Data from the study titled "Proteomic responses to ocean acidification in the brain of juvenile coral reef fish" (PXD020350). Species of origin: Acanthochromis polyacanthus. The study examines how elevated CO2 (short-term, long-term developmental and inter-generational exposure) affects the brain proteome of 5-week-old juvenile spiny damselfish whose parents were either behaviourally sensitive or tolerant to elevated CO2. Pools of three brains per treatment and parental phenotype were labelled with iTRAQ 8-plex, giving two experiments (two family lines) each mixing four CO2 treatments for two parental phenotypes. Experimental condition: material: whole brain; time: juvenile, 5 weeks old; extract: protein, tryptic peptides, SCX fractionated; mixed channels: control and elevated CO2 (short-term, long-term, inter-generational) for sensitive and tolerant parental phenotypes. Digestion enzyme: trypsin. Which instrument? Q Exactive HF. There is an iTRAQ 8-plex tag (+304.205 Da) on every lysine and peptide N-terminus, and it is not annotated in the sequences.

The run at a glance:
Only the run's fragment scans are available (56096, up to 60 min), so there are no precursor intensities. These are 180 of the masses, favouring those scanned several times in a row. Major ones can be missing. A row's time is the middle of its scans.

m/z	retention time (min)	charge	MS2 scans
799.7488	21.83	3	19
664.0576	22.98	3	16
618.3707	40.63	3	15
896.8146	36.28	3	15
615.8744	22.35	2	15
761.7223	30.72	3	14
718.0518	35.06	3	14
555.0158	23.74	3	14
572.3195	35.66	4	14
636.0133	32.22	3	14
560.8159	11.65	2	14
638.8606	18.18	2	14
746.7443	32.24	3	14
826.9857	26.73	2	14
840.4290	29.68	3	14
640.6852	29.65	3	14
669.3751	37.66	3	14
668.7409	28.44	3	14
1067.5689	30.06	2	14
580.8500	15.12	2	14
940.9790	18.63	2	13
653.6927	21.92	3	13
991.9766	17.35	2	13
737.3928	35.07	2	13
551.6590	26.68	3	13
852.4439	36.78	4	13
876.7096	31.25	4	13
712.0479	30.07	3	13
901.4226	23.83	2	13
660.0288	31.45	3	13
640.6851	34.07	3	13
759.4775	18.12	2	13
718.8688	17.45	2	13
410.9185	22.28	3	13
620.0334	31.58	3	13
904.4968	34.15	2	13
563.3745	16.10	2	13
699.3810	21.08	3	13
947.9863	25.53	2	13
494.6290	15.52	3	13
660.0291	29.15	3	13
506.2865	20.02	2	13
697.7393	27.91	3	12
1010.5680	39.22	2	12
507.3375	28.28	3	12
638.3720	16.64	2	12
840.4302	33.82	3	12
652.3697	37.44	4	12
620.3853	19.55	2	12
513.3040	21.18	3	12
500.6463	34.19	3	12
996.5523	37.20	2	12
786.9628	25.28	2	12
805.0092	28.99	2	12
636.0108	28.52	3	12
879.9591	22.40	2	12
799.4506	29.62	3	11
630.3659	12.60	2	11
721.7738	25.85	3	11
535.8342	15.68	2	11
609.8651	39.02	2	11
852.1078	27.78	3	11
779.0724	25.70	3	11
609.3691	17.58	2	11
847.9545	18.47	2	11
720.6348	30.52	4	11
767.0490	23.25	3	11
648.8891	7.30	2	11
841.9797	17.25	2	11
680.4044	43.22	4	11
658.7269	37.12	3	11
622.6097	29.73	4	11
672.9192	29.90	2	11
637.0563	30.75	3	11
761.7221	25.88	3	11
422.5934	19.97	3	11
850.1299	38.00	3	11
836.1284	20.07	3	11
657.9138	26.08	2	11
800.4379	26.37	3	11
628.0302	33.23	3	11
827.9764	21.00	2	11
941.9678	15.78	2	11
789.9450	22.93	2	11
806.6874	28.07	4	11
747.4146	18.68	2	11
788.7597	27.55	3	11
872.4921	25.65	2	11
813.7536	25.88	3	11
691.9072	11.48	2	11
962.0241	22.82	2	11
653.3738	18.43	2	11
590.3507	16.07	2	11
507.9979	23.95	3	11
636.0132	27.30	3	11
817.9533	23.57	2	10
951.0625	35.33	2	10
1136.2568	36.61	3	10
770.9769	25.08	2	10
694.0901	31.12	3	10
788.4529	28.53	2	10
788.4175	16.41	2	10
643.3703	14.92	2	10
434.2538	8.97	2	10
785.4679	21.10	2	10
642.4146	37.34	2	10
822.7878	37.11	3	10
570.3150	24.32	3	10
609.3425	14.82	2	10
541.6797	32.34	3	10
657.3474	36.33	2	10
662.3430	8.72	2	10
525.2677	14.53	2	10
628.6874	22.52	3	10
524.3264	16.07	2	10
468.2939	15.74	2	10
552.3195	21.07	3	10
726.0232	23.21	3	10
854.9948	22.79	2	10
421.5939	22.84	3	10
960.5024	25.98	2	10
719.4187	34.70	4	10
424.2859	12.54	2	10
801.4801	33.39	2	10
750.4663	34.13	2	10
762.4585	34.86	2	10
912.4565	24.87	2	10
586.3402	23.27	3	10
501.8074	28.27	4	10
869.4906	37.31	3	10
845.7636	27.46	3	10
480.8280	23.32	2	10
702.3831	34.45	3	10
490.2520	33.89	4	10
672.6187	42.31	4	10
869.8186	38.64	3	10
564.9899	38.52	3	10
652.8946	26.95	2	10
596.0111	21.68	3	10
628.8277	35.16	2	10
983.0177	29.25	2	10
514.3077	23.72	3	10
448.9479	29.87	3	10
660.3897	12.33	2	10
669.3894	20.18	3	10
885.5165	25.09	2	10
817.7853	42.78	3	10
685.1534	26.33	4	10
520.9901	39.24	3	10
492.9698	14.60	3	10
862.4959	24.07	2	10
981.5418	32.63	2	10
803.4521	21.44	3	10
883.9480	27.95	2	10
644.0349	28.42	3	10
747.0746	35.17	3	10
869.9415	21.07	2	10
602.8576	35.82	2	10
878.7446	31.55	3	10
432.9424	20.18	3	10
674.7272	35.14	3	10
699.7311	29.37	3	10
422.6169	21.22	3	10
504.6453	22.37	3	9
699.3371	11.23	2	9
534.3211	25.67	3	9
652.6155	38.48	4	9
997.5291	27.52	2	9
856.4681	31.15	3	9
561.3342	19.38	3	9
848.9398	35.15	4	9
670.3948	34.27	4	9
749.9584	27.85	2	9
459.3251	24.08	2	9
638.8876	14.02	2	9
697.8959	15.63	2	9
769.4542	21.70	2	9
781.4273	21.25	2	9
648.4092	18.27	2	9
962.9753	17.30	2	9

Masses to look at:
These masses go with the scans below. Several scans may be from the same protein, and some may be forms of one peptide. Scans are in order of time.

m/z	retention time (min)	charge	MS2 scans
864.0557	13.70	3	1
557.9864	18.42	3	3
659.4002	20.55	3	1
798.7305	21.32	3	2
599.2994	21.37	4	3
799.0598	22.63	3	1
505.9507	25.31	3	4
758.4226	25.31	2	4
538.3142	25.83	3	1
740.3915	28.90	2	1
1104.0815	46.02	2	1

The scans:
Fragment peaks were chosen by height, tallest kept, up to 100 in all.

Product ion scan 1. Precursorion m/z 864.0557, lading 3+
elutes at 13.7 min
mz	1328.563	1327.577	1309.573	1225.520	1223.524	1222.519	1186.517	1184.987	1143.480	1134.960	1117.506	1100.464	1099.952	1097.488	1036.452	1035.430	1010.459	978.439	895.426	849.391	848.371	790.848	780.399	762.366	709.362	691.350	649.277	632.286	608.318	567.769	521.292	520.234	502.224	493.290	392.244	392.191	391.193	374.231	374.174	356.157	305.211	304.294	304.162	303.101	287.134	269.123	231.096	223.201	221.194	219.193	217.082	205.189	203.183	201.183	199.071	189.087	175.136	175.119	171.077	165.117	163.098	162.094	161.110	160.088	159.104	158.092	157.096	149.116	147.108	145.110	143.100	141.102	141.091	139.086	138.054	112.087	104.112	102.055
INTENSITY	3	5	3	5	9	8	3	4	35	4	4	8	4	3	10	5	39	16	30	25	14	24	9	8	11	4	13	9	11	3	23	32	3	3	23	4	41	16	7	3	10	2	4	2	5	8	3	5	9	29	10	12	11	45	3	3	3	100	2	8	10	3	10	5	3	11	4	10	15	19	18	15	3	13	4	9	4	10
Interpreted peaks: 175.119 [y_1], 304.162 [y_2], 391.193 [y_3], 520.234 [y_4], 649.277 [y_5], 762.366 [y_6], 849.391 [y_7], 978.439 [y_8], 567.769 [y_9 2+], 632.286 [y_10 2+], 790.848 [y_13 2+], 848.371 [y_14 2+], 1035.430 [y_18 2+], 1099.952 [y_19 2+], 392.244 [b_1], 521.292 [b_2], 608.318 [b_3], 709.362 [b_4], 780.399 [b_5], 895.426 [b_6], 1010.459 [b_7], 1097.488 [b_8], 1327.577 [b_10], 158.092 [y_1-NH3], 287.134 [y_2-NH3], 374.174 [y_3-NH3], 502.224 [y_4-H2O], 1117.506 [y_9-NH3], 691.350 [b_4-H2O], 1309.573 [b_10-H2O], 493.290 [a_2], 171.077 [internal-ST-H2O], 189.087 [internal-ST], 199.071 [internal-ES-H2O], 217.082 [internal-ES], 231.096 [internal-TE], 102.055 [immonium E], 112.087 [immonium R-NH3], 305.211 [intact tag]
Potential peptides:
* SESTADDSTEERESLEESER (99%)

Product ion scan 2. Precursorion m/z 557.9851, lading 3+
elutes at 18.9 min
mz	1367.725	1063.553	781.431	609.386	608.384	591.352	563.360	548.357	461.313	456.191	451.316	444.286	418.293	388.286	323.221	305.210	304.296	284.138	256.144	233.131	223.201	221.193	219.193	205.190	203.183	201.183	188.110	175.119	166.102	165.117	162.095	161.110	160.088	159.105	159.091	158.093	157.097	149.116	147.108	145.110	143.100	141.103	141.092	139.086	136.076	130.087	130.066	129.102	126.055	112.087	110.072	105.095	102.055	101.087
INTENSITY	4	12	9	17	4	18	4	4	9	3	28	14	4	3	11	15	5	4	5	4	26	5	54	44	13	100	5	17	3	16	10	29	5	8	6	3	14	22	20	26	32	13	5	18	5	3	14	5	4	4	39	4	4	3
Interpreted peaks: 451.316 [y_1], 609.386 [y_3], 781.431 [y_5], 461.313 [b_1], 608.384 [b_2], 1063.553 [b_6], 591.352 [b_2-NH3], 112.087 [immonium R-NH3], 159.091 [immonium W], 305.210 [intact tag]
Potential peptides:
* RFPWGDGTK (75%)

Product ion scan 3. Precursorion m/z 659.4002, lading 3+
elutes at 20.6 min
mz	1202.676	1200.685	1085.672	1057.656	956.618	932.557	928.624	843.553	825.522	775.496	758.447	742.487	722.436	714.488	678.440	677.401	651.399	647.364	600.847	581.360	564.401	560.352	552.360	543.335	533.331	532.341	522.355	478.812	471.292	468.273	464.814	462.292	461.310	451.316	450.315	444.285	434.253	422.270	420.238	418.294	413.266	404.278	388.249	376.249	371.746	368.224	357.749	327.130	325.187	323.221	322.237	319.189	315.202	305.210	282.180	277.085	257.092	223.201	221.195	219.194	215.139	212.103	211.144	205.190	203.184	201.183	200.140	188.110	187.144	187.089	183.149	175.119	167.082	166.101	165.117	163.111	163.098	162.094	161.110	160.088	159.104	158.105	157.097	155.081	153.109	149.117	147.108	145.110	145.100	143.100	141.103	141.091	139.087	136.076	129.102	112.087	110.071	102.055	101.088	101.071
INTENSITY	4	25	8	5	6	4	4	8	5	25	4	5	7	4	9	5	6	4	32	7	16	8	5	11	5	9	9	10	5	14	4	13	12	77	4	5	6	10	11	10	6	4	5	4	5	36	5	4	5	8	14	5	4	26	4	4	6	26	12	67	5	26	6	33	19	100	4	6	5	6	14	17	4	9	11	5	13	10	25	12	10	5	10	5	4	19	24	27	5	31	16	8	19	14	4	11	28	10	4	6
Interpreted peaks: 451.316 [y_1], 564.401 [y_2], 678.440 [y_3], 775.496 [y_4], 388.249 [y_4 2+], 461.310 [b_1], 315.202 [b_3 2+], 742.487 [b_4], 371.746 [b_4 2+], 422.270 [b_5 2+], 956.618 [b_6], 478.812 [b_6 2+], 543.335 [b_7 2+], 1200.685 [b_8], 600.847 [b_8 2+], 825.522 [b_5-H2O], 413.266 [b_5-H2O 2+], 714.488 [a_4], 928.624 [a_6], 282.180 [internal-PAI], 325.187 [internal-PNI], 327.130 [internal-DPN], 102.055 [immonium E], 112.087 [immonium R-NH3], 305.210 [intact tag]
Potential peptides:
* RPAITLEDPNIK picked at isotope +1 (90%)

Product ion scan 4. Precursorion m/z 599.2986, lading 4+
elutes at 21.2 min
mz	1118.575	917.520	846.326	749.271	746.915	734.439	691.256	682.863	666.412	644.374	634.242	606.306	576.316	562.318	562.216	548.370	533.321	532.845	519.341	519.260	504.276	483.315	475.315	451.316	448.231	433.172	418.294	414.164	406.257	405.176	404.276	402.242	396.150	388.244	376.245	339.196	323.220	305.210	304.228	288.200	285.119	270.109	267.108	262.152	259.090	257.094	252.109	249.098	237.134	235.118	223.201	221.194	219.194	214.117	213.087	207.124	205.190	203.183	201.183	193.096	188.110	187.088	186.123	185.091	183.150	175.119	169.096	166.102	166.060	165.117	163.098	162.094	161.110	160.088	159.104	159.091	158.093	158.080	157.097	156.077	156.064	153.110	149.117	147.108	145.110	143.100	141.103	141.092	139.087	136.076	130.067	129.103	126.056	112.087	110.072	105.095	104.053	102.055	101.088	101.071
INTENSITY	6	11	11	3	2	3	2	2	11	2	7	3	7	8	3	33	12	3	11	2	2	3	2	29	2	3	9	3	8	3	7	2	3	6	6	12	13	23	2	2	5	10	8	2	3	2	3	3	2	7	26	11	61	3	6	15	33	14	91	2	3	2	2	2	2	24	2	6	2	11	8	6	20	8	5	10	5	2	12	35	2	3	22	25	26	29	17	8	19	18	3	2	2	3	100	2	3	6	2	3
Interpreted peaks: 156.077 [y_1], 285.119 [y_2], 414.164 [y_3], 634.242 [y_5], 749.271 [y_6], 846.326 [y_7], 406.257 [b_1], 519.341 [b_2], 666.412 [b_3], 402.242 [b_4 2+], 917.520 [b_5], 576.316 [b_7 2+], 682.863 [b_9 2+], 267.108 [y_2-H2O], 396.150 [y_3-H2O], 270.109 [internal-PDG], 433.172 [internal-PDGY], 448.231 [internal-NPHV], 562.216 [internal-PDGYE], 691.256 [internal-PDGYEE], 102.055 [immonium E], 110.072 [immonium H], 136.076 [immonium Y], 305.210 [intact tag]
Potential peptides:
* TLFHNPHVNALPDGYEEH (99%)

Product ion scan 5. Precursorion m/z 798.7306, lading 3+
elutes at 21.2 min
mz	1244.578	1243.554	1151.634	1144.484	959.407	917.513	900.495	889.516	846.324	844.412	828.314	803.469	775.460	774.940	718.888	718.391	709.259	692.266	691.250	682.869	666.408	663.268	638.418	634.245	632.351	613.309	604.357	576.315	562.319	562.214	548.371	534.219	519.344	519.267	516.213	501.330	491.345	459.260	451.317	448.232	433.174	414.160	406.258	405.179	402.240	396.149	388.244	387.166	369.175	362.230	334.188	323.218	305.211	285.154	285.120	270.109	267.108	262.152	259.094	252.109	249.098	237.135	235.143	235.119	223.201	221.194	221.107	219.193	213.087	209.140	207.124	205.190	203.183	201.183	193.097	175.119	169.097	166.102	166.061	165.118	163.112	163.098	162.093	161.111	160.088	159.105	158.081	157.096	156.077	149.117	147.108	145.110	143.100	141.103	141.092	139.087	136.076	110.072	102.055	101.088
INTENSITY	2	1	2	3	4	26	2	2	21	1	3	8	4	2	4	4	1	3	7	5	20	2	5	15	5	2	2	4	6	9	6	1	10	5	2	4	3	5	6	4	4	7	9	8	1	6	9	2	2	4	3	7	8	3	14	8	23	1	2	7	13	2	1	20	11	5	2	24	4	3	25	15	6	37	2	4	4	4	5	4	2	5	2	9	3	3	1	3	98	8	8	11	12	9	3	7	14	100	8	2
Same neutral mass as scan 4, at another charge and at about the same time. Recurring here: that scan's b_5, b_7 2+, b_9 2+, y_1, y_2, y_3, y_5 and y_7.
Interpreted peaks: 156.077 [y_1], 285.120 [y_2], 414.160 [y_3], 634.245 [y_5], 846.324 [y_7], 959.407 [y_8], 1144.484 [y_10], 1243.554 [y_11], 406.258 [b_1], 519.344 [b_2], 666.408 [b_3], 803.469 [b_4], 402.240 [b_4 2+], 917.513 [b_5], 459.260 [b_5 2+], 1151.634 [b_7], 576.315 [b_7 2+], 682.869 [b_9 2+], 718.391 [b_10 2+], 774.940 [b_11 2+], 267.108 [y_2-H2O], 396.149 [y_3-H2O], 828.314 [y_7-H2O], 501.330 [b_2-H2O], 900.495 [b_5-NH3], 491.345 [a_2], 638.418 [a_3], 889.516 [a_5], 207.124 [internal-PH-CO], 209.140 [internal-HV-CO], 213.087 [internal-PD], 235.119 [internal-PH], 237.135 [internal-HV], 252.109 [internal-HN], 259.094 [internal-EE], 270.109 [internal-PDG], 285.154 [internal-VNA], 334.188 [internal-PHV], 433.174 [internal-PDGY], 448.232 [internal-NPHV], 519.267 [internal-PHVNA], 562.214 [internal-PDGYE], 632.351 [internal-PHVNAL], 691.250 [internal-PDGYEE], 102.055 [immonium E], 110.072 [immonium H], 136.076 [immonium Y], 305.211 [intact tag], 718.888 [b_10 2+ iso1]
Potential peptides:
* TLFHNPHVNALPDGYEEH (99%)

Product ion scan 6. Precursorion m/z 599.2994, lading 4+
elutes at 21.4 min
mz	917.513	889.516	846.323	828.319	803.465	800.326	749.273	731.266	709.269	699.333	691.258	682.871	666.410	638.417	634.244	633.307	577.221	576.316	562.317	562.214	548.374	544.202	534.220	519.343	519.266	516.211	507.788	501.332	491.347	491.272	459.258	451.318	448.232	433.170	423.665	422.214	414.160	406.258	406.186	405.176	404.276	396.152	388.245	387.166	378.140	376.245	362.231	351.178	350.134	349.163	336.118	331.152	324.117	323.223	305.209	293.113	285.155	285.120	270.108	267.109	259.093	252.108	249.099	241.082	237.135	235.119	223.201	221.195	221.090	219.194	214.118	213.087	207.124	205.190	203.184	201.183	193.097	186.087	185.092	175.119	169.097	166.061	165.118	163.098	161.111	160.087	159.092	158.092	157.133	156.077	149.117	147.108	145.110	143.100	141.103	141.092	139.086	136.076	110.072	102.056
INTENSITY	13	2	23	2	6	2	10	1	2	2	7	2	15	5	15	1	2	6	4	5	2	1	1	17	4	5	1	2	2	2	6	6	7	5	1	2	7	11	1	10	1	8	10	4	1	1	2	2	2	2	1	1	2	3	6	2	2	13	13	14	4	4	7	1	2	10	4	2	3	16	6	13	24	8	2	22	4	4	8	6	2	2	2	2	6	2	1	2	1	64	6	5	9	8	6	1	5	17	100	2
Same neutral mass as scan 5, at another charge and at about the same time. The peaks in common include that scan's b_5 2+, b_7 2+, b_9 2+, y_1, y_2, y_3, y_5 and y_7.
Interpreted peaks: 156.077 [y_1], 285.120 [y_2], 414.160 [y_3], 577.221 [y_4], 634.244 [y_5], 749.273 [y_6], 846.323 [y_7], 423.665 [y_7 2+], 406.258 [b_1], 519.343 [b_2], 666.410 [b_3], 803.465 [b_4], 917.513 [b_5], 459.258 [b_5 2+], 507.788 [b_6 2+], 576.316 [b_7 2+], 682.871 [b_9 2+], 267.109 [y_2-H2O], 396.152 [y_3-H2O], 731.266 [y_6-H2O], 828.319 [y_7-H2O], 501.332 [b_2-H2O], 491.347 [a_2], 638.417 [a_3], 889.516 [a_5], 158.092 [internal-NA-CO], 185.092 [internal-PD-CO], 186.087 [internal-NA], 193.097 [internal-GY-CO], 207.124 [internal-PH-CO], 213.087 [internal-PD], 214.118 [internal-VN], 221.090 [internal-GY], 235.119 [internal-PH], 237.135 [internal-HV], 241.082 [internal-EE-H2O], 252.108 [internal-HN], 259.093 [internal-EE], 270.108 [internal-PDG], 285.155 [internal-VNA], 293.113 [internal-YE], 336.118 [internal-DGY], 349.163 [internal-HNP], 350.134 [internal-GYE], 351.178 [internal-HVN], 422.214 [internal-HVNA], 433.170 [internal-PDGY], 448.232 [internal-NPHV], 519.266 [internal-PHVNA], 562.214 [internal-PDGYE], 691.258 [internal-PDGYEE], 102.056 [immonium E], 110.072 [immonium H], 136.076 [immonium Y], 305.209 [intact tag]
Potential peptides:
* TLFHNPHVNALPDGYEEH (99%)

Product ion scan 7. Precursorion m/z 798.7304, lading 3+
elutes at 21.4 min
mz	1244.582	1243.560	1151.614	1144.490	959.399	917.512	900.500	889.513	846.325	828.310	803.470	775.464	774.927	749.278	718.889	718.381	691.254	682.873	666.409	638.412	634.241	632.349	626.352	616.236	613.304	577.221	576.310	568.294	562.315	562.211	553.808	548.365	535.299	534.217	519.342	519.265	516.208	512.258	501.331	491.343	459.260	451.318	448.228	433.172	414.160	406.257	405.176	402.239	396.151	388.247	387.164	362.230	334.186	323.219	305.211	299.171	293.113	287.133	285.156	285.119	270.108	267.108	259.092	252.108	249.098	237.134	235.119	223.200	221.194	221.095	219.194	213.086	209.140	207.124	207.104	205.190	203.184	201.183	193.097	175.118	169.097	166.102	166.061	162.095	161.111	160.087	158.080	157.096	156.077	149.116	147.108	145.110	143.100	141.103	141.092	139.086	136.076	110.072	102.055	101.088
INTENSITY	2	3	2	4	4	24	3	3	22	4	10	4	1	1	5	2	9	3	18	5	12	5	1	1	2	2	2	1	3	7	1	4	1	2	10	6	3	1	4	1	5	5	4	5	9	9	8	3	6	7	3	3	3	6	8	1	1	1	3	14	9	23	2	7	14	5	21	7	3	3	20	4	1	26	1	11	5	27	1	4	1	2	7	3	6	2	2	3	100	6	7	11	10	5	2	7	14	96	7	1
The same precursor as scan 5 and at about the same time. Recurring here: that scan's y_1, y_2, y_3, y_5, y_7, y_8, y_10 and y_11.
Interpreted peaks: 156.077 [y_1], 285.119 [y_2], 414.160 [y_3], 577.221 [y_4], 634.241 [y_5], 749.278 [y_6], 846.325 [y_7], 959.399 [y_8], 1144.490 [y_10], 1243.560 [y_11], 406.257 [b_1], 519.342 [b_2], 666.409 [b_3], 803.470 [b_4], 402.239 [b_4 2+], 917.512 [b_5], 459.260 [b_5 2+], 1151.614 [b_7], 576.310 [b_7 2+], 682.873 [b_9 2+], 718.381 [b_10 2+], 774.927 [b_11 2+], 267.108 [y_2-H2O], 396.151 [y_3-H2O], 616.236 [y_5-H2O], 828.310 [y_7-H2O], 501.331 [b_2-H2O], 900.500 [b_5-NH3], 491.343 [a_2], 638.412 [a_3], 889.513 [a_5], 207.124 [internal-PH-CO], 209.140 [internal-HV-CO], 213.086 [internal-PD], 235.119 [internal-PH], 237.134 [internal-HV], 252.108 [internal-HN], 259.092 [internal-EE], 270.108 [internal-PDG], 285.156 [internal-VNA], 293.113 [internal-YE], 299.171 [internal-NAL], 334.186 [internal-PHV], 433.172 [internal-PDGY], 448.228 [internal-NPHV], 512.258 [internal-LFHN], 519.265 [internal-PHVNA], 562.211 [internal-PDGYE], 632.349 [internal-PHVNAL], 691.254 [internal-PDGYEE], 102.055 [immonium E], 110.072 [immonium H], 136.076 [immonium Y], 305.211 [intact tag]
Potential peptides:
* TLFHNPHVNALPDGYEEH (99%)

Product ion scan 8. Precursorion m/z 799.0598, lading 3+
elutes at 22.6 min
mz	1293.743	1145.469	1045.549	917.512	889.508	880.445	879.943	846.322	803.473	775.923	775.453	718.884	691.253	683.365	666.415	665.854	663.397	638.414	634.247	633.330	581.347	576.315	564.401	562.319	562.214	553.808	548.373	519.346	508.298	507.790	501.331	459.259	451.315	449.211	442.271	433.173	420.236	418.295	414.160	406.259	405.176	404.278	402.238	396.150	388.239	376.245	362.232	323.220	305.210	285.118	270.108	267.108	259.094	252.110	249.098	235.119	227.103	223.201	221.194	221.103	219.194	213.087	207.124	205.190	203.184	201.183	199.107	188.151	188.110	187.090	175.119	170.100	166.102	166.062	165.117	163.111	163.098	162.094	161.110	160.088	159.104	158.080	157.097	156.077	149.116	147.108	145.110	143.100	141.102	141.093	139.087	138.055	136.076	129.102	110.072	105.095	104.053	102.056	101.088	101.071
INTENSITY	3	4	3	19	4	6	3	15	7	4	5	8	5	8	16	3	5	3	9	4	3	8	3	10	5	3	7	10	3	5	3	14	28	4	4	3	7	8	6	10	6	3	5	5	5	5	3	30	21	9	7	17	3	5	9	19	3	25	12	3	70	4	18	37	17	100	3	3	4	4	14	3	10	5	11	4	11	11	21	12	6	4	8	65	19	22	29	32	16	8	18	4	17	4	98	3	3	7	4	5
Against scan 5, the neutral mass is about 0.99 Da heavier. Shared peaks include that scan's b_5, b_5 2+, b_7 2+, y_1, y_2, y_3, y_5 and y_7. Moved by the same mass, divided by the ion's charge: that scan's b_9 2+ to 683.365, b_10 2+ to 718.884, y_10 to 1145.469.
Interpreted peaks: 156.077 [y_1], 285.118 [y_2], 414.160 [y_3], 634.247 [y_5], 846.322 [y_7], 1145.469 [y_10], 406.259 [b_1], 519.346 [b_2], 666.415 [b_3], 803.473 [b_4], 402.238 [b_4 2+], 917.512 [b_5], 459.259 [b_5 2+], 507.790 [b_6 2+], 576.315 [b_7 2+], 683.365 [b_9 2+], 718.884 [b_10 2+], 267.108 [y_2-H2O], 396.150 [y_3-H2O], 501.331 [b_2-H2O], 638.414 [a_3], 270.108 [internal-PDG], 433.173 [internal-PDGY], 449.211 [internal-PHVN(+0.98)], 562.214 [internal-PDGYE], 633.330 [internal-PHVN(+0.98)AL], 691.253 [internal-PDGYEE], 102.056 [immonium E], 110.072 [immonium H], 136.076 [immonium Y], 305.210 [intact tag]
Potential peptides:
* TLFHNPHVN(+0.98)ALPDGYEEH (98%)

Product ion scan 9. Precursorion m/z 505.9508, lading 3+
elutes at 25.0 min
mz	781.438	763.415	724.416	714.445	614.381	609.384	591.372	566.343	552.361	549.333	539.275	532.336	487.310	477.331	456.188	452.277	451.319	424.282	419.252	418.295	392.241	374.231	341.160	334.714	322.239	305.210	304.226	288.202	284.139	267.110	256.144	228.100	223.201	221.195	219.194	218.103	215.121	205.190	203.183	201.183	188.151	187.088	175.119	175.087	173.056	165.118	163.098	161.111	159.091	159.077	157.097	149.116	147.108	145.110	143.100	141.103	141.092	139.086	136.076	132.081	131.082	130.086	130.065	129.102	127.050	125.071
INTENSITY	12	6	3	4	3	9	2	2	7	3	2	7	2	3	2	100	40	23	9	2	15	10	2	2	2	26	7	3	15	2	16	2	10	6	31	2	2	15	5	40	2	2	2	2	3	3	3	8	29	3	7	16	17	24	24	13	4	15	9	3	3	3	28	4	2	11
Interpreted peaks: 451.319 [y_1], 552.361 [y_2], 609.384 [y_3], 724.416 [y_4], 781.438 [y_5], 452.277 [b_1], 549.333 [b_2], 591.372 [y_3-H2O], 763.415 [y_5-H2O], 424.282 [a_1], 341.160 [internal-PWG], 456.188 [internal-PWGD], 159.091 [immonium W], 305.210 [intact tag]
Potential peptides:
* FPWGDGTK (99%)

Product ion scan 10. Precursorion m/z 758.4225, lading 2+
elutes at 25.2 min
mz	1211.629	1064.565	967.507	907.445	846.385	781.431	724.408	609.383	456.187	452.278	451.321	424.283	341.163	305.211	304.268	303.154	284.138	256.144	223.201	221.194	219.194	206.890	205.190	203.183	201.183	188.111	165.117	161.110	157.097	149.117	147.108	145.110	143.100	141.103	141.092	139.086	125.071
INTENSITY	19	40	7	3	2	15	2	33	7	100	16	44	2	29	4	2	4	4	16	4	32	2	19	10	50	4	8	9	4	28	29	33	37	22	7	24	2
The same neutral mass as scan 9, at another charge and at about the same time. Shared peaks include that scan's b_1, y_3, y_4 and y_5.
Interpreted peaks: 609.383 [y_3], 724.408 [y_4], 781.431 [y_5], 967.507 [y_6], 1064.565 [y_7], 452.278 [b_1], 424.283 [a_1], 456.187 [internal-PWGD], 305.211 [intact tag]
Potential peptides:
* FPWGDGTK (99%)

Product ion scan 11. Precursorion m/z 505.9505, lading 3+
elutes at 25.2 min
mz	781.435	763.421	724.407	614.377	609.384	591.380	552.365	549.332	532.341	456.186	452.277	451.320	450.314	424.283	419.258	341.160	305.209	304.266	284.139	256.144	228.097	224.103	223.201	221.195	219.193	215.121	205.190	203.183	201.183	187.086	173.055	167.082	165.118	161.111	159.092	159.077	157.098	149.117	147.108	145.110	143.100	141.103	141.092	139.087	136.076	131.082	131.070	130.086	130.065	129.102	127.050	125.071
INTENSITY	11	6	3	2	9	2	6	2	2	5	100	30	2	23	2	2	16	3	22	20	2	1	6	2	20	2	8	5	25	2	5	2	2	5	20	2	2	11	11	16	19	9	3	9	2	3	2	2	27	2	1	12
The same neutral mass as scan 10, at another charge and at about the same time. Shared peaks include scan 10's b_1, y_3, y_4 and y_5.
Interpreted peaks: 451.320 [y_1], 552.365 [y_2], 609.384 [y_3], 724.407 [y_4], 781.435 [y_5], 452.277 [b_1], 549.332 [b_2], 591.380 [y_3-H2O], 763.421 [y_5-H2O], 424.283 [a_1], 131.082 [internal-GT-CO], 159.077 [internal-GT], 173.055 [internal-GD], 256.144 [internal-PW-CO], 284.139 [internal-PW], 341.160 [internal-PWG], 456.186 [internal-PWGD], 159.092 [immonium W], 305.209 [intact tag]
Potential peptides:
* FPWGDGTK (99%)

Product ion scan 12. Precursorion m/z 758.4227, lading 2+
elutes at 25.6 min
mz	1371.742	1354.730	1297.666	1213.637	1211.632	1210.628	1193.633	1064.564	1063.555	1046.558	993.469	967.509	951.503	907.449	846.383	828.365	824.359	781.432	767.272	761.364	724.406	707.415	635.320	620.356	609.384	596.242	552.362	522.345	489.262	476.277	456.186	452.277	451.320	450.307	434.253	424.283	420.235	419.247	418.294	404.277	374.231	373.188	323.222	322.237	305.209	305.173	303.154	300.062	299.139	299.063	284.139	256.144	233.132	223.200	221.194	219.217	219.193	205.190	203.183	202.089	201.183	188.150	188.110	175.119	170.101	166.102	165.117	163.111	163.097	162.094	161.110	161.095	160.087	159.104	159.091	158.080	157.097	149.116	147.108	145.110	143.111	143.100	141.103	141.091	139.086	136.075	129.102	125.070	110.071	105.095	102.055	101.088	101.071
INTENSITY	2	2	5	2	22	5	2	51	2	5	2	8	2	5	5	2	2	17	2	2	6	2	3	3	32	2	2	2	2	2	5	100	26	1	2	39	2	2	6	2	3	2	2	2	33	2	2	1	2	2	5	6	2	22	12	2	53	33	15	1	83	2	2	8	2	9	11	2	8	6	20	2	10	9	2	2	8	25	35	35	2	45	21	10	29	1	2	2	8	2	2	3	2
The same neutral mass as scan 9, in a different charge state. Recurring here: scan 9's b_1, y_1, y_2, y_3, y_4 and y_5.
Interpreted peaks: 451.320 [y_1], 552.362 [y_2], 609.384 [y_3], 724.406 [y_4], 781.432 [y_5], 967.509 [y_6], 1064.564 [y_7], 452.277 [b_1], 907.449 [b_5], 1046.558 [y_7-H2O], 424.283 [a_1], 707.415 [a_3], 456.186 [internal-PWGD], 159.091 [immonium W], 305.209 [intact tag]
Potential peptides:
* FPWGDGTK (99%)

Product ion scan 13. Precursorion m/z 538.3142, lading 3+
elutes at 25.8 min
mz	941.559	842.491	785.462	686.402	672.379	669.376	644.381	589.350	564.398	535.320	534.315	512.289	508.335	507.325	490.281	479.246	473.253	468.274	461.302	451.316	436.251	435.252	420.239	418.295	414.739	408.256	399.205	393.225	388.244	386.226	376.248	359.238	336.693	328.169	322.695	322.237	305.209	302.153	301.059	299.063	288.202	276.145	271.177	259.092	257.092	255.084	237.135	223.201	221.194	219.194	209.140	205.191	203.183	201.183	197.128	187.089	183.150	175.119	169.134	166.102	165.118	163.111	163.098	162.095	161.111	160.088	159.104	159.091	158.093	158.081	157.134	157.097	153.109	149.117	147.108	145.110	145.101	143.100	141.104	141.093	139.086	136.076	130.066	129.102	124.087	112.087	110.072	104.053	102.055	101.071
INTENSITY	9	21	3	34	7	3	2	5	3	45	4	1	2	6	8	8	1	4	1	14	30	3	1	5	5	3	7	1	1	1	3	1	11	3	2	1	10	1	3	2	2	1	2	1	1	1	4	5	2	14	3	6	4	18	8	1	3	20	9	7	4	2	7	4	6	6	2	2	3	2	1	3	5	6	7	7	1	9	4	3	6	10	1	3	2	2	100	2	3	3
Interpreted peaks: 175.119 [y_1], 288.202 [y_2], 359.238 [y_3], 490.281 [y_4], 589.350 [y_5], 686.402 [y_6], 785.462 [y_7], 842.491 [y_8], 941.559 [y_9], 436.251 [b_1], 535.320 [b_2], 672.379 [b_3], 336.693 [b_3 2+], 386.226 [b_4 2+], 414.739 [b_5 2+], 158.093 [y_1-NH3], 271.177 [y_2-NH3], 473.253 [y_4-NH3], 669.376 [y_6-NH3], 408.256 [a_1], 507.325 [a_2], 644.381 [a_3], 129.102 [internal-VG-CO], 157.097 [internal-VG], 169.134 [internal-VP-CO], 197.128 [internal-VP], 209.140 [internal-VH-CO], 237.135 [internal-VH], 302.153 [internal-VMA], 328.169 [internal-PVM], 393.225 [internal-VHVG], 399.205 [internal-PVMA], 512.289 [internal-PVMAI], 104.053 [immonium M], 110.072 [immonium H], 112.087 [immonium R-NH3]
Potential peptides:
* MVHVGVPVMAIR (99%)

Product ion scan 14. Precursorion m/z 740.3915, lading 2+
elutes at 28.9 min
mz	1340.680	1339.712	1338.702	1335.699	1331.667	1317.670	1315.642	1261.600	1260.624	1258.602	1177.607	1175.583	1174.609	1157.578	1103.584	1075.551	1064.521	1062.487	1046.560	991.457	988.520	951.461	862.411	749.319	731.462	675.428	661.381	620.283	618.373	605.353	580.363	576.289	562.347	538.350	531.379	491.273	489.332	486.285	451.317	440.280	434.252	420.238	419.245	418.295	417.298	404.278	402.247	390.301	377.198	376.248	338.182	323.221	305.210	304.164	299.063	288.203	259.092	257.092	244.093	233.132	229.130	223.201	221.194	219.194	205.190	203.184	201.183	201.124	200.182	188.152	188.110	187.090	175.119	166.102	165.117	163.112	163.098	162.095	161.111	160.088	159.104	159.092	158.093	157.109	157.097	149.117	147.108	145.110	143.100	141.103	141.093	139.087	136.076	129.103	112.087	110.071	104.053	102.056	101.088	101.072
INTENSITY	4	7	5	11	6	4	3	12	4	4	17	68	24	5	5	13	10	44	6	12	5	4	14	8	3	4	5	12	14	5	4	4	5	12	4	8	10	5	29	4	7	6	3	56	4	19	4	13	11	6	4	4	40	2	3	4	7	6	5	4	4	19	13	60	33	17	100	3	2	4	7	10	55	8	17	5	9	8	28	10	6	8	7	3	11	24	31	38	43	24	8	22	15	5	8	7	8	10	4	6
Interpreted peaks: 175.119 [y_1], 377.198 [y_3], 620.283 [y_5], 749.319 [y_6], 862.411 [y_7], 991.457 [y_8], 1062.487 [y_9], 418.295 [b_1], 489.332 [b_2], 618.373 [b_3], 731.462 [b_4], 1103.584 [b_7], 157.109 [y_1-H2O], 158.093 [y_1-NH3], 229.130 [y_2-NH3], 390.301 [a_1], 102.056 [immonium E], 104.053 [immonium M], 112.087 [immonium R-NH3], 305.210 [intact tag]
Potential peptides:
* IAEIENEMAR (99%)

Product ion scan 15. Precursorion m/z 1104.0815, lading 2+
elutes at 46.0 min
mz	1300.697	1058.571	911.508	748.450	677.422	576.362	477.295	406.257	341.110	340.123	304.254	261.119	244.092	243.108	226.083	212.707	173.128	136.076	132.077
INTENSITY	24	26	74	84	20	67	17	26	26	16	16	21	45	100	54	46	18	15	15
Interpreted peaks: no ion series assigned
Potential peptides: unassigned

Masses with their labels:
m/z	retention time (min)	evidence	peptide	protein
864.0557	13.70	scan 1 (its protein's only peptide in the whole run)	SESTADDSTEERESLEESER	Nuclear receptor interacting protein 2 (A0A3Q1GCD8) (rests on one peptide)
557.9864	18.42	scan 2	RFPWGDGTK (uncertain)	Cytochrome c oxidase subunit (A0A3Q1GR02), if the peptide is right
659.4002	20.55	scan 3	RPAITLEDPNIK picked at isotope +1	-
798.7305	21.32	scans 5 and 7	TLFHNPHVNALPDGYEEH	Cytochrome c oxidase subunit (A0A3Q1GR02)
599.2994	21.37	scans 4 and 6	TLFHNPHVNALPDGYEEH	Cytochrome c oxidase subunit (A0A3Q1GR02)
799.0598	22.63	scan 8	TLFHNPHVN(+0.98)ALPDGYEEH	Cytochrome c oxidase subunit (A0A3Q1GR02)
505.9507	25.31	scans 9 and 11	FPWGDGTK	Cytochrome c oxidase subunit (A0A3Q1GR02)
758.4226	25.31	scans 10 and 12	FPWGDGTK	Cytochrome c oxidase subunit (A0A3Q1GR02)
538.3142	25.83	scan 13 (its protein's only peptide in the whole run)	MVHVGVPVMAIR	WASH complex subunit 3 (A0A3Q1EDV0) (rests on one peptide)
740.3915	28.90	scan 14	IAEIENEMAR	Developmentally-regulated GTP-binding protein 1 (A0A3Q1F256)
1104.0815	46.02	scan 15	not assigned	-

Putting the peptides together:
- Scans 4, 5, 6, 7, 8, 9, 10, 11 and 12: 2 peptides of Cytochrome c oxidase subunit (A0A3Q1GR02). These scans cover residues 124-149 of its 149 residues. Scan 2 may belong here too.